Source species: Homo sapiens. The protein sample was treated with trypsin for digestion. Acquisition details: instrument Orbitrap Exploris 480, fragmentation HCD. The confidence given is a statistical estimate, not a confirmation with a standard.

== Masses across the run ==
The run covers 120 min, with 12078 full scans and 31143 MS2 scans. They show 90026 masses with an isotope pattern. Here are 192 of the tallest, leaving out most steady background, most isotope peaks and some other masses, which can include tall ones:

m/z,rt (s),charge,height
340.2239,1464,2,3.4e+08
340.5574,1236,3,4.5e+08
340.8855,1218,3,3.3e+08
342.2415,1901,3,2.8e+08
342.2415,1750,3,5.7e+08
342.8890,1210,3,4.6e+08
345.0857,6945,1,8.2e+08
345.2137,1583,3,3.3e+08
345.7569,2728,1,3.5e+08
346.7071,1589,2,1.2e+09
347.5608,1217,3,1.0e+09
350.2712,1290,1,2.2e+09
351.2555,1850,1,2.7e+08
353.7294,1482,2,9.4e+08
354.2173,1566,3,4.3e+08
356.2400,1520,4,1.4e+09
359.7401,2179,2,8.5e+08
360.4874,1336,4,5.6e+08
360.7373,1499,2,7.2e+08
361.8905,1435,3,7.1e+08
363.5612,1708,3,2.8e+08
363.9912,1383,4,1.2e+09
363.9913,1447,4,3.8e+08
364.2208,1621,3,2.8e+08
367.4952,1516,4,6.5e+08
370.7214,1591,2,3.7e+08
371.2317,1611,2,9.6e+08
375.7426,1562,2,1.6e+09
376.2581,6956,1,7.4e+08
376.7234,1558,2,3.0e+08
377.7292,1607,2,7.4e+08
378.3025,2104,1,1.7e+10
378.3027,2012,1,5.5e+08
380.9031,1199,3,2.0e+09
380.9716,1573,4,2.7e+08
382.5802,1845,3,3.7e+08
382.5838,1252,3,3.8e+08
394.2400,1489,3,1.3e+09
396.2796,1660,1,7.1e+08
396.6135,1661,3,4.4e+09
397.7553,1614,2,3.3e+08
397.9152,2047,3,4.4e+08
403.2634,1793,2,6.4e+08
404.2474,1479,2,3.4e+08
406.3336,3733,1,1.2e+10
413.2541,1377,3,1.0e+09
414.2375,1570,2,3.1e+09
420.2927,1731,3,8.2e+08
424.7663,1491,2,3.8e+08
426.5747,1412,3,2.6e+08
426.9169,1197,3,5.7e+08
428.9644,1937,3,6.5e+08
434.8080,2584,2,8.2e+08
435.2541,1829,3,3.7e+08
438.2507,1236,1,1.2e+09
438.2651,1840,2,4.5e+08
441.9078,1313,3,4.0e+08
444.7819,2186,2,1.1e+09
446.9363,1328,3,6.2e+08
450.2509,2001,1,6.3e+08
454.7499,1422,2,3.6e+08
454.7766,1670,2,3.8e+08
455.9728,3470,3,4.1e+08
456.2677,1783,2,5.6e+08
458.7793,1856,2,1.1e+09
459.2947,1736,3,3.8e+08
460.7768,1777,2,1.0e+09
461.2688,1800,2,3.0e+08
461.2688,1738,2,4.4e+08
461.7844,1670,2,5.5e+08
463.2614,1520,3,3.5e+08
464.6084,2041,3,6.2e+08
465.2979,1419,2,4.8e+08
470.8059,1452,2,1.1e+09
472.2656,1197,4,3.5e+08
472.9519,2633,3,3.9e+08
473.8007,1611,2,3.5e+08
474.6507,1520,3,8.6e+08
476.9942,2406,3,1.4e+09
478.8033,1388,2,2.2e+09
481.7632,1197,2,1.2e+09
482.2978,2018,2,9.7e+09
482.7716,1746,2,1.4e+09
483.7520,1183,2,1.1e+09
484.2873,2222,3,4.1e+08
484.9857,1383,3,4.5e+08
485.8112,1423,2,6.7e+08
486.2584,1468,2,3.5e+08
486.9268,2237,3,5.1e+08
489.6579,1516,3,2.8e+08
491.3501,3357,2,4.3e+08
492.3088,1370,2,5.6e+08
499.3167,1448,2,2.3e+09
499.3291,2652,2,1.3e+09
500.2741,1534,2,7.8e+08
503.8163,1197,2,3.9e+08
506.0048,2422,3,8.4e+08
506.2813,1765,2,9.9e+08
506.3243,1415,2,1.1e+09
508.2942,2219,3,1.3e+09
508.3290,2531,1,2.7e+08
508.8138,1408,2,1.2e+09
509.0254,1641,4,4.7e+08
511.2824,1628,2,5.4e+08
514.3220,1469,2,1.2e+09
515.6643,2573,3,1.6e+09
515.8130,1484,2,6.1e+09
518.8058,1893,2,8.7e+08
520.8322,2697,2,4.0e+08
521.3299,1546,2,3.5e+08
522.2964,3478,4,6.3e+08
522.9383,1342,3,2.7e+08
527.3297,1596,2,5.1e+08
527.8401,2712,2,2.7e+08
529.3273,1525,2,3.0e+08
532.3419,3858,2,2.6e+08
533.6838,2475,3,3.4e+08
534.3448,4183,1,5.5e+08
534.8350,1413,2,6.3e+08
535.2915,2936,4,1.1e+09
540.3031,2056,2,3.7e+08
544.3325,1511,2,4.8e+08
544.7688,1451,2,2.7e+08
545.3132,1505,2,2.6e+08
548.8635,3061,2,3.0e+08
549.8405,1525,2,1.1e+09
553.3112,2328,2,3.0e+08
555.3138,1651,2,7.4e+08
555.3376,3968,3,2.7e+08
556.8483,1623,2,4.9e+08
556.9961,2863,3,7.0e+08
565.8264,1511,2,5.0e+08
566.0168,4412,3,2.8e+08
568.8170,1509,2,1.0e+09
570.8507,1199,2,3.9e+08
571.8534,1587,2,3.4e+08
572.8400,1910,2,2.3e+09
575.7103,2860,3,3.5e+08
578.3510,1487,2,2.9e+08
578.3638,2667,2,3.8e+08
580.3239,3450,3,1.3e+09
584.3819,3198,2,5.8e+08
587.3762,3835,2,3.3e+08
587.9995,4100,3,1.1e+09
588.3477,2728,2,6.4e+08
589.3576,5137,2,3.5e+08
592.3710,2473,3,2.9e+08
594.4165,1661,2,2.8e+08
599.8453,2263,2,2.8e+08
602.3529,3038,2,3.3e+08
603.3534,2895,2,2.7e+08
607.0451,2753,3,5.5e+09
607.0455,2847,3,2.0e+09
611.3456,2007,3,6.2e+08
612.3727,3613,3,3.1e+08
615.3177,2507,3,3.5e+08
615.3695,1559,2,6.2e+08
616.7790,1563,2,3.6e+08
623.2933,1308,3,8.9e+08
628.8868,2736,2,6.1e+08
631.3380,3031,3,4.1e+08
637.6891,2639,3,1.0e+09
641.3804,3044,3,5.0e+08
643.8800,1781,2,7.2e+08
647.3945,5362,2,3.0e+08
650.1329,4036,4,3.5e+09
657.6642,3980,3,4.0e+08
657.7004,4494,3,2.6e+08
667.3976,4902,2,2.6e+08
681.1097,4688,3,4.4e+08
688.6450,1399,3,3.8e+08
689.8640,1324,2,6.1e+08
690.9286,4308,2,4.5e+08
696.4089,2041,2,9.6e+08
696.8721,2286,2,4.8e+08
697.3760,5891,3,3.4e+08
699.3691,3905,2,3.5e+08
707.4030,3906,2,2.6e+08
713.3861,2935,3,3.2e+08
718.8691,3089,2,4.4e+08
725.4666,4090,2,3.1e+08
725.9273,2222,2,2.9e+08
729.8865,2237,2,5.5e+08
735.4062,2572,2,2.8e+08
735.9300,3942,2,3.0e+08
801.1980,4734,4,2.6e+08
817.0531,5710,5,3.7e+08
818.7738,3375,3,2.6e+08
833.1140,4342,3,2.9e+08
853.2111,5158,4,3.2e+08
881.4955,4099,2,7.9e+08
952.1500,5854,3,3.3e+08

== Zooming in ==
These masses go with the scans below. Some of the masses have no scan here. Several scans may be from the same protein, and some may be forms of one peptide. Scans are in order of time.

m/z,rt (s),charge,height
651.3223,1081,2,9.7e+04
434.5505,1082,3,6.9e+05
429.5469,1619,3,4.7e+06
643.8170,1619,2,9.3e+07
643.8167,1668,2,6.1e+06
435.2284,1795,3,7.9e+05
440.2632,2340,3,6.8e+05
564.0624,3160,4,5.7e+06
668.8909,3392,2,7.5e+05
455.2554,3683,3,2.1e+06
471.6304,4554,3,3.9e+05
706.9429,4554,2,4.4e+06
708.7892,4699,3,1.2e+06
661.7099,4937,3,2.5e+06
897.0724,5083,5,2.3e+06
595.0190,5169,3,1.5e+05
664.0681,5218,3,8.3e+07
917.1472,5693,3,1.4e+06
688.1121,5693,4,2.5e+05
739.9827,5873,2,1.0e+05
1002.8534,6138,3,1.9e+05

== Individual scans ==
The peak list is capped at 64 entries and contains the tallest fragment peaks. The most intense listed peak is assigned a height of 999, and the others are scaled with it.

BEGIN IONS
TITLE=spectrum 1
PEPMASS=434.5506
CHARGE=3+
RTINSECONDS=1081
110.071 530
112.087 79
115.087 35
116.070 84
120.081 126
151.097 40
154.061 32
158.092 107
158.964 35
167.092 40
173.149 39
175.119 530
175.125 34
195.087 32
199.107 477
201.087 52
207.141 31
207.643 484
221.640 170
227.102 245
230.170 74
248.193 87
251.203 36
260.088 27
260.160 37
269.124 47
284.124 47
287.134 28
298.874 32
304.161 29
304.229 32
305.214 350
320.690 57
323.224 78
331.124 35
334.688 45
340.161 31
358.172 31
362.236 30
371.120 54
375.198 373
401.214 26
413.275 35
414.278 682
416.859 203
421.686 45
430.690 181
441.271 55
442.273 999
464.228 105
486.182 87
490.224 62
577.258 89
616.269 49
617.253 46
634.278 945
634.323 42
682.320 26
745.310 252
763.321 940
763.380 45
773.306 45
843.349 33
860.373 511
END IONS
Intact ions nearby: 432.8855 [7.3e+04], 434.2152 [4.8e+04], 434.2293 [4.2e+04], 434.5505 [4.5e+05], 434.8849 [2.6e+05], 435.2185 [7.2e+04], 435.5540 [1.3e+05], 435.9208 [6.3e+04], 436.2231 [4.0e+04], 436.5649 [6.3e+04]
Peak identities:
175.119 y_1 +R
304.161 y_2 +E
375.198 y_3 +A
490.224 y_4 +D
577.258 y_5 +S
634.278 y_6 +G
763.321 y_7 +E
860.373 y_8 +P
430.690 y_8^2
442.273 b_1 +(tmtpro)-H
221.640 b_1^2
334.688 b_3^2 +PE
464.228 b_6^2 +GSD
158.092 y_1-17
287.134 y_2-17
358.172 y_3-17
616.269 y_6-18
617.253 y_6-17
745.310 y_7-18
843.349 y_8-17
421.686 y_8-18^2
414.278 a_1
199.107 internal-PE-28
201.087 internal-AE
227.102 internal-PE
260.088 internal-GSD
284.124 internal-PEG
331.124 internal-GSDA
486.182 internal-PEGSD
110.071 imm H
112.087 imm R-17
305.214 whole tag
Ranking: {"(tmtpro)-HPEGSDAER": "high, 99%"}
Protein: Protein-glutamine gamma-glutamyltransferase K (TGM1, P22735)

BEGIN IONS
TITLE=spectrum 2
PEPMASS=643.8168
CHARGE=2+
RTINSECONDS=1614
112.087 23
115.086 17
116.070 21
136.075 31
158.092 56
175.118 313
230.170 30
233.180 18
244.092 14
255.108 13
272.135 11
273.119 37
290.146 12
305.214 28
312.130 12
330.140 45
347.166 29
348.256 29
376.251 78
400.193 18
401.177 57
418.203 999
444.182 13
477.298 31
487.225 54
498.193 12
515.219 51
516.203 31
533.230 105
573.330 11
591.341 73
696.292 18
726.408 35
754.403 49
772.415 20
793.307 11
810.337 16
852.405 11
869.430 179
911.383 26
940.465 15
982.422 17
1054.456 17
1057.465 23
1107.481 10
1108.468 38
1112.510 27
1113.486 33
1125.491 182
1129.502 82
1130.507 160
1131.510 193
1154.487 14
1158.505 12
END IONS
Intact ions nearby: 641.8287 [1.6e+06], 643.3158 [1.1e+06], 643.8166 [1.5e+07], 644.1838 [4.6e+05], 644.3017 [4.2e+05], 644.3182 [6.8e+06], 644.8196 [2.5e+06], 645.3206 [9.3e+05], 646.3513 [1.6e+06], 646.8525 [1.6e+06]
Peak identities:
175.118 y_1 +R
290.146 y_2 +D
347.166 y_3 +G
418.203 y_4 +A
533.230 y_5 +N(deam)
696.292 y_6 +Y
810.337 y_7 +N
911.383 y_8 +T
376.251 b_1 +(tmtpro)-A
477.298 b_2 +T
591.341 b_3 +N
754.403 b_4 +Y
869.430 b_5 +N(deam)
940.465 b_6 +A
1112.510 b_8 +GD
158.092 y_1-17
272.135 y_2-18
273.119 y_2-17
330.140 y_3-17
400.193 y_4-18
401.177 y_4-17
515.219 y_5-18
516.203 y_5-17
793.307 y_7-17
573.330 b_3-18
852.405 b_5-17
348.256 a_1
726.408 a_4
244.092 internal-N(deam)AG
112.087 imm R-17
136.075 imm Y
305.214 whole tag
Ranking: {"(tmtpro)-ATNYN(deam)AGDR": "high, 99%"}
Protein: Lysozyme C (LYZ, P61626)

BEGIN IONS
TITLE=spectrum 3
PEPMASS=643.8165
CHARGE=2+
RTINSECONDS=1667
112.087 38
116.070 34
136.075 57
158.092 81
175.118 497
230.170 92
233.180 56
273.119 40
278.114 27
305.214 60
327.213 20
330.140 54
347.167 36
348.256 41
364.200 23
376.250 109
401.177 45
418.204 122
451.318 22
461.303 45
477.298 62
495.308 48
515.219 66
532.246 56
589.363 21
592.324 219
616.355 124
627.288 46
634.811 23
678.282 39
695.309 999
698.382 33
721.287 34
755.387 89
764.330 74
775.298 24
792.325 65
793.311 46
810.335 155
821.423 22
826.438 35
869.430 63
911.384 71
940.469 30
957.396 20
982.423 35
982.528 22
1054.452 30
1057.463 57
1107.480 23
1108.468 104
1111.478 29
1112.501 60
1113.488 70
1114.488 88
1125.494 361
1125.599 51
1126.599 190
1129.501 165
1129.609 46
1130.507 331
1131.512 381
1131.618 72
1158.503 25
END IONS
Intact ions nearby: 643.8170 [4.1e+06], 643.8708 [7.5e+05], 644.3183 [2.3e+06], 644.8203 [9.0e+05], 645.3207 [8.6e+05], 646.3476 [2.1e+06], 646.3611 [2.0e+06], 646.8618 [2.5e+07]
Same precursor as scan 2. A modification may sit on another residue here, which would move the fragments between the two sites. Recurring here: scan 2's b_2, b_5, b_6, y_1, y_3, y_4, y_7 and y_8.
Peak identities:
175.118 y_1 +R
347.167 y_3 +GD
418.204 y_4 +A
532.246 y_5 +N
695.309 y_6 +Y
810.335 y_7 +N(deam)
911.384 y_8 +T
376.250 b_1 +(tmtpro)-A
477.298 b_2 +T
592.324 b_3 +N(deam)
755.387 b_4 +Y
869.430 b_5 +N
940.469 b_6 +A
158.092 y_1-17
273.119 y_2-17
330.140 y_3-17
401.177 y_4-17
515.219 y_5-17
678.282 y_6-17
792.325 y_7-18
793.311 y_7-17
348.256 a_1
634.811 precursor-18^2
278.114 internal-YN
112.087 imm R-17
136.075 imm Y
305.214 whole tag
Ranking: {"(tmtpro)-ATN(deam)YNAGDR": "high, 99%"}
Protein: Lysozyme C (LYZ, P61626)

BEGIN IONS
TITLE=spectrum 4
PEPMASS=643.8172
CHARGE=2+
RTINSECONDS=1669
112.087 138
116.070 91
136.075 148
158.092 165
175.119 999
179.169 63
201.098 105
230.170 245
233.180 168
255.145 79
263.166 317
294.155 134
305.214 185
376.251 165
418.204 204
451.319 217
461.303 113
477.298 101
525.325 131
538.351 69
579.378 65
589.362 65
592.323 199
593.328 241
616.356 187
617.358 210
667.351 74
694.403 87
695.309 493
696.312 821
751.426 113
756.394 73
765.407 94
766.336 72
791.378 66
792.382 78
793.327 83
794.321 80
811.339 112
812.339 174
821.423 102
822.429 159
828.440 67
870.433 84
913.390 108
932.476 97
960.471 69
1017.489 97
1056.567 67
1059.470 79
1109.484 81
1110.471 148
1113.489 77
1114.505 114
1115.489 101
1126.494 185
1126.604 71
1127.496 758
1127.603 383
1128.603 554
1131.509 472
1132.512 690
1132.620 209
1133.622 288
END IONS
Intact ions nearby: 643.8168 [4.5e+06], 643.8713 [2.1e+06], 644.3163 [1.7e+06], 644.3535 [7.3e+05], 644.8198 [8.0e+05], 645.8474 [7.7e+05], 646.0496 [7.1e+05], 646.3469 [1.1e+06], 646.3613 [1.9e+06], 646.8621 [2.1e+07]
The same precursor as scan 2. A modification may sit on another residue here, which would move the fragments between the two sites. The peaks in common include that scan's b_1, b_2, y_1 and y_4.
Peak identities:
175.119 y_1 +R
418.204 y_4 +AGD
695.309 y_6 +YN
376.251 b_1 +(tmtpro)-A
477.298 b_2 +T
592.323 b_3 +N(deam)
158.092 y_1-17
112.087 imm R-17
136.075 imm Y
305.214 whole tag
Ranking: {"(tmtpro)-ATN(deam)YNAGDR": "high, 99%"}
Protein: Lysozyme C (LYZ, P61626)

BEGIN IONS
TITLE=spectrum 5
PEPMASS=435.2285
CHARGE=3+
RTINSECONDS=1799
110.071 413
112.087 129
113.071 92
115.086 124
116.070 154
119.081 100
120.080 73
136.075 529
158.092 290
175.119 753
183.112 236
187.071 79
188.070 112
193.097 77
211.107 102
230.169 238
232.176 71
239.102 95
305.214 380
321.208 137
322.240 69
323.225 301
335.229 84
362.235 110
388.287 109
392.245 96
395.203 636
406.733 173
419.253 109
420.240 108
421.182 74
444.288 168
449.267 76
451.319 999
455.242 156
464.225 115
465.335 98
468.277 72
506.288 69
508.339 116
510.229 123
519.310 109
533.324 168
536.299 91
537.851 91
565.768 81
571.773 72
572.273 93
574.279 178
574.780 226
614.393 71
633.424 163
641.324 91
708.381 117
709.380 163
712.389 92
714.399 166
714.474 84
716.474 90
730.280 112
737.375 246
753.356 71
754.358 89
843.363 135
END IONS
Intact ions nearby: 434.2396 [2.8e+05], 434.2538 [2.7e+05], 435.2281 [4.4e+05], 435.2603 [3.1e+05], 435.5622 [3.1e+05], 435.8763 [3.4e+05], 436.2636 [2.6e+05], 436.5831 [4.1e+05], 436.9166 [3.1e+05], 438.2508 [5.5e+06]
Peak identities:
175.119 y_1 +R
395.203 y_3 +GY
510.229 y_4 +D
730.280 y_6 +GM(diox)
843.363 y_7 +L
455.242 b_5^2
158.092 y_1-17
614.393 b_3-17
112.087 imm R-17
136.075 imm Y
305.214 whole tag
Ranking: {"(tmtpro)-RLGM(diox)DGYR": "fairly high, 90%"}
Protein: Lysozyme C (LYZ, P61626)

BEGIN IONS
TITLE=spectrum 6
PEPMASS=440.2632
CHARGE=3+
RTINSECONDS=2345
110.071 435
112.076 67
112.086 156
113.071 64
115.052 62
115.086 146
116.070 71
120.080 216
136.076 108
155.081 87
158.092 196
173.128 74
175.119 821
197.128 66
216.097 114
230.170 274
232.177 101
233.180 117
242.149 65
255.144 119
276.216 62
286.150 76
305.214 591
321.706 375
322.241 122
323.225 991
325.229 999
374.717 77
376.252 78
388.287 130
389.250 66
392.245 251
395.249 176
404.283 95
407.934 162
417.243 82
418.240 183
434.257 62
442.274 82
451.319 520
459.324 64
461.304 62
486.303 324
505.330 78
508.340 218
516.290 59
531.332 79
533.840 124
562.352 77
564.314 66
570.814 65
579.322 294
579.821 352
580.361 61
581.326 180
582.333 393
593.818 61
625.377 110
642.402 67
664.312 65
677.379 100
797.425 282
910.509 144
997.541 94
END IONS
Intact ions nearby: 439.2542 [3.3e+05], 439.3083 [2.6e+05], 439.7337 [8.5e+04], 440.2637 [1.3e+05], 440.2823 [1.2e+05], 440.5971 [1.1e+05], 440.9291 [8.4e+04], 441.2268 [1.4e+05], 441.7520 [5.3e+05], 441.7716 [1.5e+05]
Peak identities:
175.119 y_1 +R
389.250 y_3 +TL
486.303 y_4 +P
642.402 y_5 +R
321.706 y_5^2
392.245 b_1 +(tmtpro)-S
505.330 b_2 +L
562.352 b_3 +G
677.379 b_4 +D
417.243 b_5^2 +R
516.290 b_7^2 +PT
158.092 y_1-17
625.377 y_5-17
797.425 y_7-17
910.509 y_8-17
434.257 precursor-18^3
112.086 imm R-17
305.214 whole tag
Ranking: {"(tmtpro)-SLGDRPTLR": "high, 99%"}
Protein: Semaphorin-6B (SEMA6B, Q9H3T3)

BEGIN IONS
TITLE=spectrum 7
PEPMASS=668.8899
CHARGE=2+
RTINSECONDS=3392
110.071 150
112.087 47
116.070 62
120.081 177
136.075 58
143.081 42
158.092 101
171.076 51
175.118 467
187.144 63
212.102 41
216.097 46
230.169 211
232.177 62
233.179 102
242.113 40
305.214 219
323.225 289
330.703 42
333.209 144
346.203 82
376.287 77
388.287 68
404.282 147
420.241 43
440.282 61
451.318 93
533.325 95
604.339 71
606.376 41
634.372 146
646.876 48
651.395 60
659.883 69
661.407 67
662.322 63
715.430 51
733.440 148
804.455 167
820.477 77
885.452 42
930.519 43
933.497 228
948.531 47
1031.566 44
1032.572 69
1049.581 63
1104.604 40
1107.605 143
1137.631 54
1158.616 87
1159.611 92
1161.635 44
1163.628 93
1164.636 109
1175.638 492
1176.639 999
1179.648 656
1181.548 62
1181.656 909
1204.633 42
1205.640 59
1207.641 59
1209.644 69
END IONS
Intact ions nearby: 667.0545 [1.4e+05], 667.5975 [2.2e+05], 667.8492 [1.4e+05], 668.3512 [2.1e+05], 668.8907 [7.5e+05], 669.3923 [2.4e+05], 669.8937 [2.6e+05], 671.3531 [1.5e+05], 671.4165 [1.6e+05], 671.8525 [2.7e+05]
Peak identities:
175.118 y_1 +R
604.339 y_5
804.455 y_7 +TV
933.497 y_8 +E
404.282 b_1 +(tmtpro)-V
533.325 b_2 +E
634.372 b_3 +T
733.440 b_4 +V
820.477 b_5 +S
948.531 b_6 +Q
1049.581 b_7 +T
158.092 y_1-17
715.430 b_4-18
930.519 b_6-18
1031.566 b_7-18
376.287 a_1
606.376 a_3
659.883 precursor-18^2
112.087 imm R-17
305.214 whole tag
Ranking: {"(tmtpro)-VETVSQTLR": "high, 99%"}
Protein: Rho GTPase-activating protein 18 (ARHGAP18, Q8N392)

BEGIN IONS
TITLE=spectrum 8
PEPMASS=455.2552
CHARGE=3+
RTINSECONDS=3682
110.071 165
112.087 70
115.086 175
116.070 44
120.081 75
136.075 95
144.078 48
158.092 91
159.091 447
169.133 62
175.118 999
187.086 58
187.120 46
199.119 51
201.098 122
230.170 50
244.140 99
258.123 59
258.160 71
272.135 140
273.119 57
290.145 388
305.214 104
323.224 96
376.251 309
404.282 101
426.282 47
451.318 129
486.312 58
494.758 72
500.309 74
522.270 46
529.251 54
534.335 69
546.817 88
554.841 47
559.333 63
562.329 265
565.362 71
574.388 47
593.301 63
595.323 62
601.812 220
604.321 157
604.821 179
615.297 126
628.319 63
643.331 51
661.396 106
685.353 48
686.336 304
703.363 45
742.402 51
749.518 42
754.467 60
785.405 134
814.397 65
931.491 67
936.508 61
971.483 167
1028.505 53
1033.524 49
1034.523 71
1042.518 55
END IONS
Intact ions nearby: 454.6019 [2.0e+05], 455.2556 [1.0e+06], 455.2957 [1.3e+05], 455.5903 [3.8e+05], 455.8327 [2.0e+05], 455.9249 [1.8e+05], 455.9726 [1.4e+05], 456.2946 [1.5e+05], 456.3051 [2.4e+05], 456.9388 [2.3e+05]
Peak identities:
175.118 y_1 +R
290.145 y_2 +N(deam)
703.363 y_5 +AWR
494.758 y_7^2 +WV
376.251 b_1 +(tmtpro)-A
562.329 b_2 +W
661.396 b_3 +V
595.323 b_7^2
158.092 y_1-17
272.135 y_2-18
273.119 y_2-17
615.297 y_4-17
686.336 y_5-17
785.405 y_6-17
971.483 y_7-17
534.335 a_2
258.123 internal-AW
529.251 internal-AWRN(deam)
112.087 imm R-17
159.091 imm W
305.214 whole tag
Ranking: {"(tmtpro)-AWVAWRN(deam)R": "high, 99%"}
Protein: Lysozyme C (LYZ, P61626)

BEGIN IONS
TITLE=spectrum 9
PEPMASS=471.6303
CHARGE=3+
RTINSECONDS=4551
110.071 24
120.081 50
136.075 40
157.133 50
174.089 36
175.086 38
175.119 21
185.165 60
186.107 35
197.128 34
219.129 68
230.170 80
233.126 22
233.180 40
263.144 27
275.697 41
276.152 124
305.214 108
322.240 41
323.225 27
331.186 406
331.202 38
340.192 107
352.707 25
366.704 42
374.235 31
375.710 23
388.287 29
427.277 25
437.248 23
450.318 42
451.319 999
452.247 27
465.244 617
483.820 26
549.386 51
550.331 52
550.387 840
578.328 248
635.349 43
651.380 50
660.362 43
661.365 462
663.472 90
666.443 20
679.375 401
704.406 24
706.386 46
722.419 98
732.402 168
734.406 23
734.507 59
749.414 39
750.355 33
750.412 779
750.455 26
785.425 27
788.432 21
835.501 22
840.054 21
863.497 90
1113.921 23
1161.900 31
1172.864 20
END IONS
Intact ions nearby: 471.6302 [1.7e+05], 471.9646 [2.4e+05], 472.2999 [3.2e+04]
Peak identities:
451.319 y_1 +K(tmtpro)
550.387 y_2 +V
275.697 y_2^2
663.472 y_3 +I
734.507 y_4 +A
465.244 b_1 +(tmtpro)-C(cam)
578.328 b_2 +L
679.375 b_3 +T
750.412 b_4 +A
863.497 b_5 +I
661.365 b_3-18
732.402 b_4-18
437.248 a_1
550.331 a_2
651.380 a_3
722.419 a_4
835.501 a_5
305.214 whole tag
Ranking: {"(tmtpro)-C(cam)LTAIVK(tmtpro)": "high, 99%"}
Protein: Annexin A1 (ANXA1, P04083)

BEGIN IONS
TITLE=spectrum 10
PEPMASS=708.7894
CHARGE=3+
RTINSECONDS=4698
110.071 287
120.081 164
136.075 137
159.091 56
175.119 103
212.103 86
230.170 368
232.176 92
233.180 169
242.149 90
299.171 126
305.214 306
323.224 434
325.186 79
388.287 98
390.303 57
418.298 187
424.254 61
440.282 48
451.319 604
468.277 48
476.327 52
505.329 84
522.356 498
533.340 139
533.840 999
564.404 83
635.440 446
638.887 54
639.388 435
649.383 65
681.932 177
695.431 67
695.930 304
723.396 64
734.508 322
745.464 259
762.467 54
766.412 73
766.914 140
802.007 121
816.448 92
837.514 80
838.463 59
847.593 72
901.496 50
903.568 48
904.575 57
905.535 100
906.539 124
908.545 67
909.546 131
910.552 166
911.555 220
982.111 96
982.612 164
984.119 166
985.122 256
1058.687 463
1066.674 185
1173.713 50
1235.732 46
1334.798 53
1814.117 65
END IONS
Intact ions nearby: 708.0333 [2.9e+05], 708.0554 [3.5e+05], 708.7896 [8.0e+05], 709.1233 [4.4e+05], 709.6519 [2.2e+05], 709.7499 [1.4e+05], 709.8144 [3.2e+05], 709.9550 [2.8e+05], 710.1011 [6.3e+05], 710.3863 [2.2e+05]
Peak identities: nothing assigned
Ranking: no peptide assigned

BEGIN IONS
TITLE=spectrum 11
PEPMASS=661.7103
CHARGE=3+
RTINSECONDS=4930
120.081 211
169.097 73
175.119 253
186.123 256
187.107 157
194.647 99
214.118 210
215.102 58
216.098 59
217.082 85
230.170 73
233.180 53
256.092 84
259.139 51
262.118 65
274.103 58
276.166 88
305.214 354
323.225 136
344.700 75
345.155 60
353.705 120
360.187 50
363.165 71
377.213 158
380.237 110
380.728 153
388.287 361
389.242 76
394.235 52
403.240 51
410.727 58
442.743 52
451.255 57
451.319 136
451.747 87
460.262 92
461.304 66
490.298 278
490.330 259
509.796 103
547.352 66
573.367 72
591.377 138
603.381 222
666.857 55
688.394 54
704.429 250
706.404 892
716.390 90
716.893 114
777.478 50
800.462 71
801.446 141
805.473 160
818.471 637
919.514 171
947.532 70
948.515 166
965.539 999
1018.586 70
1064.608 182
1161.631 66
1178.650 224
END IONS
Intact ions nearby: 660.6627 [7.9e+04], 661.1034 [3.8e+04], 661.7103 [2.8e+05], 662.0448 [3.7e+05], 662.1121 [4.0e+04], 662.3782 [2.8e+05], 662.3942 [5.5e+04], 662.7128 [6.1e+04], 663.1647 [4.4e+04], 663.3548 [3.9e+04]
Peak identities:
175.119 y_1 +R
276.166 y_2 +T
377.213 y_3 +T
490.298 y_4 +L
603.381 y_5 +I
704.429 y_6 +T
818.471 y_7 +N
965.539 y_8 +F
1064.608 y_9 +V
1178.650 y_10 +N
490.330 b_2 +K(tmtpro)G
591.377 b_3 +T
706.404 b_4 +D
353.705 b_4^2
805.473 b_5 +V
403.240 b_5^2
919.514 b_6 +N
460.262 b_6^2
1018.586 b_7 +V
509.796 b_7^2
259.139 y_2-17
360.187 y_3-17
800.462 y_7-18
801.446 y_7-17
947.532 y_8-18
948.515 y_8-17
1161.631 y_10-17
573.367 b_3-18
688.394 b_4-18
344.700 b_4-18^2
394.235 b_5-18^2
451.255 b_6-18^2
451.747 b_6-17^2
777.478 a_5
186.123 internal-VN-28
187.107 internal-DV-28
214.118 internal-VN
215.102 internal-DV
216.098 internal-NT
217.082 internal-TD
256.092 internal-GTD-18
262.118 internal-FN
274.103 internal-GTD
345.155 internal-FNT-18
363.165 internal-FNT
120.081 imm F
305.214 whole tag
Ranking: {"K(tmtpro)GTDVNVFNTILTTR": "fairly high, 95%"}
Protein: Annexin A1 (ANXA1, P04083)

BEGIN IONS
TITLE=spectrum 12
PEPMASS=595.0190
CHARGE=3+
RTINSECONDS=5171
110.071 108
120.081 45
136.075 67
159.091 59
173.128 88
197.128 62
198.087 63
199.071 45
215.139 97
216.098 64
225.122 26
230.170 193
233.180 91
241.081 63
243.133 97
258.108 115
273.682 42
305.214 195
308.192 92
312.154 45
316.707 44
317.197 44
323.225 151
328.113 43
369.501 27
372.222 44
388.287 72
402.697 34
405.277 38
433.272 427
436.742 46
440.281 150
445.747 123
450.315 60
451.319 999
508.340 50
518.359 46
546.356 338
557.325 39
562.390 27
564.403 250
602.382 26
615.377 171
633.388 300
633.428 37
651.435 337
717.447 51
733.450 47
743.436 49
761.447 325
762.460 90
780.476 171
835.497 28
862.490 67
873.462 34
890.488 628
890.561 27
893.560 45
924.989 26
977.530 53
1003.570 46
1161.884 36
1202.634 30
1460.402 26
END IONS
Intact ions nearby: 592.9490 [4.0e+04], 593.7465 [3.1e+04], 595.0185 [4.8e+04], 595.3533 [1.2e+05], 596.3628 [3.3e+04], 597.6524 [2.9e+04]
Peak identities:
451.319 y_1 +K(tmtpro)
564.403 y_2 +L
651.435 y_3 +S
780.476 y_4 +E
893.560 y_5 +L
433.272 b_1 +(tmtpro)-Q
546.356 b_2 +L
633.388 b_3 +S
761.447 b_4 +Q
890.488 b_5 +E
1003.570 b_6 +L
633.428 y_3-18
762.460 y_4-18
615.377 b_3-18
743.436 b_4-18
873.462 b_5-17
405.277 a_1
518.359 a_2
733.450 a_4
862.490 a_5
198.087 internal-SQ-18
215.139 internal-EL-28
216.098 internal-SQ
225.122 internal-EL-18
243.133 internal-EL
258.108 internal-QE
305.214 whole tag
Ranking: {"(tmtpro)-QLSQELESLK(tmtpro)": "high, 99%"}
Protein: Filamin A-interacting protein 1-like (FILIP1L, Q4L180)

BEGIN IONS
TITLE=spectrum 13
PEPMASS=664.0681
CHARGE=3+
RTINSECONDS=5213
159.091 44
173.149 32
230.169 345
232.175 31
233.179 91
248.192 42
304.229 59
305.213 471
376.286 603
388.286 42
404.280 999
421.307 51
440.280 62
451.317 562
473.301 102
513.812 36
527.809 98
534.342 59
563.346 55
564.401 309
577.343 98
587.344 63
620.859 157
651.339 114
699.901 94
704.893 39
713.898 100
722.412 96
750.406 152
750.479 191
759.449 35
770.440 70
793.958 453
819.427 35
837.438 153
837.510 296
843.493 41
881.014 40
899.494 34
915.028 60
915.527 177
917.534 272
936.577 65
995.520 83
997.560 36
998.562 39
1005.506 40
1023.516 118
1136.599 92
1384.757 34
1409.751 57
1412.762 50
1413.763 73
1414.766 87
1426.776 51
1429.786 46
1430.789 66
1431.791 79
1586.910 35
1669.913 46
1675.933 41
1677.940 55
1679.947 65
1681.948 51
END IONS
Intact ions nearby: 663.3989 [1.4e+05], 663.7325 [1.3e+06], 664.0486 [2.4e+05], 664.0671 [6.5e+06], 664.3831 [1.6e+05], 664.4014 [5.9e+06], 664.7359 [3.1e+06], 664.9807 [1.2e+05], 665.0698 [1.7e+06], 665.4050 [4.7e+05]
Peak identities: nothing assigned
Ranking: none found

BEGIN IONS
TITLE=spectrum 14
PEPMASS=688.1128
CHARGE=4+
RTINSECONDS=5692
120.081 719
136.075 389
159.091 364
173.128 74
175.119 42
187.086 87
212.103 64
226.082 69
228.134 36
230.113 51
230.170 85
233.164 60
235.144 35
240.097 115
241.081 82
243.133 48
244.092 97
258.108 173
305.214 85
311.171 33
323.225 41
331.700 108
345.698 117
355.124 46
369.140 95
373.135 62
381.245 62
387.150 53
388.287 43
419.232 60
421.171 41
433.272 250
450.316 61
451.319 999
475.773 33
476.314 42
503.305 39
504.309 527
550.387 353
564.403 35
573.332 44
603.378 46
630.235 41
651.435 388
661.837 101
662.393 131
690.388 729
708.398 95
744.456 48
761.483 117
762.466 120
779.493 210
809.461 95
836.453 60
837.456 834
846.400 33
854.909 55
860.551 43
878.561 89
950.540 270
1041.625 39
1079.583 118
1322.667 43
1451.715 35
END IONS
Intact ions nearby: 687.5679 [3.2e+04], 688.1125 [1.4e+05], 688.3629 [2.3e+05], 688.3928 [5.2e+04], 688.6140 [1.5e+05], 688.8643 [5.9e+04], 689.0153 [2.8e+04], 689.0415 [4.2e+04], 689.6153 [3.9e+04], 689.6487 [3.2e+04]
Peak identities:
451.319 y_1 +K(tmtpro)
550.387 y_2 +V
651.435 y_3 +T
779.493 y_4 +Q
878.561 y_5 +V
1041.625 y_6 +Y
433.272 b_1 +(tmtpro)-Q
504.309 b_2 +A
690.388 b_3 +W
837.456 b_4 +F
950.540 b_5 +I
1079.583 b_6 +E
1322.667 b_8 +NE
1451.715 b_9 +E
761.483 y_4-18
762.466 y_4-17
381.245 y_4-18^2
860.551 y_5-18
476.314 a_2
662.393 a_3
809.461 a_4
212.103 internal-QT-18
226.082 internal-EN-18
228.134 internal-VQ
230.113 internal-QT
240.097 internal-EQ-18
243.133 internal-IE
244.092 internal-EN
258.108 internal-EQ
355.124 internal-ENE-18
369.140 internal-EEQ-18
373.135 internal-ENE
387.150 internal-EEQ
421.171 internal-QEY
120.081 imm F
136.075 imm Y
159.091 imm W
305.214 whole tag
Ranking: {"(tmtpro)-QAWFIENEEQEYVQTVK(tmtpro)": "high, 99%"}
Protein: Annexin A1 (ANXA1, P04083)

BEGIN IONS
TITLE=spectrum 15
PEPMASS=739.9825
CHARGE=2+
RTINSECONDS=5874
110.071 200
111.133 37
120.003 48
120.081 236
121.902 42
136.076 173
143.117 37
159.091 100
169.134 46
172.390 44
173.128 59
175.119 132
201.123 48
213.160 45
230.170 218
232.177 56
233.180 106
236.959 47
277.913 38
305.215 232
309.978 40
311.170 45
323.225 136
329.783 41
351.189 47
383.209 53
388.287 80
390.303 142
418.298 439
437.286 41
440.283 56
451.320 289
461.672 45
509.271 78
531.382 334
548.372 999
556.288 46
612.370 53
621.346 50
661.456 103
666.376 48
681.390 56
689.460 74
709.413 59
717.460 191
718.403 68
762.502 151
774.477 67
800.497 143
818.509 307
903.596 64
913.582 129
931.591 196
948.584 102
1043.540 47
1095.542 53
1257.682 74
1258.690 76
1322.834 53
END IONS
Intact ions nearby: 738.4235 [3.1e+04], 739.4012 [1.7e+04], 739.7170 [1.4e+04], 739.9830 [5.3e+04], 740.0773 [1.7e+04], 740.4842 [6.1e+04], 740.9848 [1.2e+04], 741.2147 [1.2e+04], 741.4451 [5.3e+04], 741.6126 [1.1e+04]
Peak identities:
451.320 y_1 +K(tmtpro)
548.372 y_2 +P
661.456 y_3 +I
762.502 y_4 +T
948.584 y_5 +W
418.298 b_1 +(tmtpro)-L
531.382 b_2 +L
717.460 b_3 +W
818.509 b_4 +T
931.591 b_5 +I
800.497 b_4-18
913.582 b_5-18
390.303 a_1
689.460 a_3
903.596 a_5
159.091 imm W
305.215 whole tag
Ranking: {"(tmtpro)-LLWTIPK(tmtpro)": "high, 99%"}
Protein: Rho GTPase-activating protein 18 (ARHGAP18, Q8N392)

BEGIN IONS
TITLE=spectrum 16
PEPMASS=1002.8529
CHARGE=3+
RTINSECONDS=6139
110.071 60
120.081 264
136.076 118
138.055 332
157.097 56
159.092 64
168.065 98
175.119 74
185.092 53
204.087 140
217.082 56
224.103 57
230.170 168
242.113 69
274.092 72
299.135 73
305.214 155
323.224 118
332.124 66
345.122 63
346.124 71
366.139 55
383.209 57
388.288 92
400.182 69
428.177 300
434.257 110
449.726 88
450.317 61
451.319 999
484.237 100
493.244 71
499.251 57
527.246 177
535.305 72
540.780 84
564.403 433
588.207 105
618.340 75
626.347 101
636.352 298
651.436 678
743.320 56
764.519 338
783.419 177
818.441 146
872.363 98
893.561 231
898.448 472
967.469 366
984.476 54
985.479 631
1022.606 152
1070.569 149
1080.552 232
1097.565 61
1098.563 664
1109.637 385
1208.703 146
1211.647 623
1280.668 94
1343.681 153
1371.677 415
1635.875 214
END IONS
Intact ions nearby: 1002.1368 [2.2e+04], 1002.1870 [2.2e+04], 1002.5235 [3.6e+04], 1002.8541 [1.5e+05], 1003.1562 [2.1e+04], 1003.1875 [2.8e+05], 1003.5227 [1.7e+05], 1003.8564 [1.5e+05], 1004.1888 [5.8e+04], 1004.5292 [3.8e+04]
Peak identities: nothing assigned
Ranking: unidentified

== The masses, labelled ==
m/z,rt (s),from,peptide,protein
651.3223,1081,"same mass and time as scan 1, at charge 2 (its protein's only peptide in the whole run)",(tmtpro)-HPEGSDAER,TGM1 (rests on one peptide)
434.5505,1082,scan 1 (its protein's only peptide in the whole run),(tmtpro)-HPEGSDAER,TGM1 (rests on one peptide)
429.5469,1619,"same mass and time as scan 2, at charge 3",(tmtpro)-ATNYN(deam)AGDR,LYZ
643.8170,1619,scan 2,(tmtpro)-ATNYN(deam)AGDR,LYZ
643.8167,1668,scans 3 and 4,(tmtpro)-ATN(deam)YNAGDR,LYZ
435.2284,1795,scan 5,(tmtpro)-RLGM(diox)DGYR,LYZ
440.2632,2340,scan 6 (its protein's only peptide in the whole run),(tmtpro)-SLGDRPTLR,SEMA6B (rests on one peptide)
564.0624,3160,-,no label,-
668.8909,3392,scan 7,(tmtpro)-VETVSQTLR,ARHGAP18
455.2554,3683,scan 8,(tmtpro)-AWVAWRN(deam)R,LYZ
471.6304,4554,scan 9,(tmtpro)-C(cam)LTAIVK(tmtpro),ANXA1
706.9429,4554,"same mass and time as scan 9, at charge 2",(tmtpro)-C(cam)LTAIVK(tmtpro),ANXA1
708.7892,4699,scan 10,no label,-
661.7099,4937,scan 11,K(tmtpro)GTDVNVFNTILTTR,ANXA1
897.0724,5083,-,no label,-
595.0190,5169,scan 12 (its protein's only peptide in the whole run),(tmtpro)-QLSQELESLK(tmtpro),FILIP1L (rests on one peptide)
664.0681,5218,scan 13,no label,-
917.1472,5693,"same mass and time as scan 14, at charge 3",(tmtpro)-QAWFIENEEQEYVQTVK(tmtpro),ANXA1
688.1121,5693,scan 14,(tmtpro)-QAWFIENEEQEYVQTVK(tmtpro),ANXA1
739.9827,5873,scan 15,(tmtpro)-LLWTIPK(tmtpro),ARHGAP18
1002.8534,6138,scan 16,no label,-

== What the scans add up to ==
- Scans 2, 3, 4, 5 and 8: 3 peptides of Lysozyme C (LYZ, P61626). These scans cover residues 32-39, 60-68 and 126-133 of its 148 residues.
- Scans 7 and 15: 2 peptides of Rho GTPase-activating protein 18 (ARHGAP18, Q8N392). These scans cover residues 152-160 and 521-527 of its 663 residues.
- Scans 9, 11 and 14: 3 peptides of Annexin A1 (ANXA1, P04083). These scans cover residues 10-26, 214-228 and 263-269 of its 346 residues.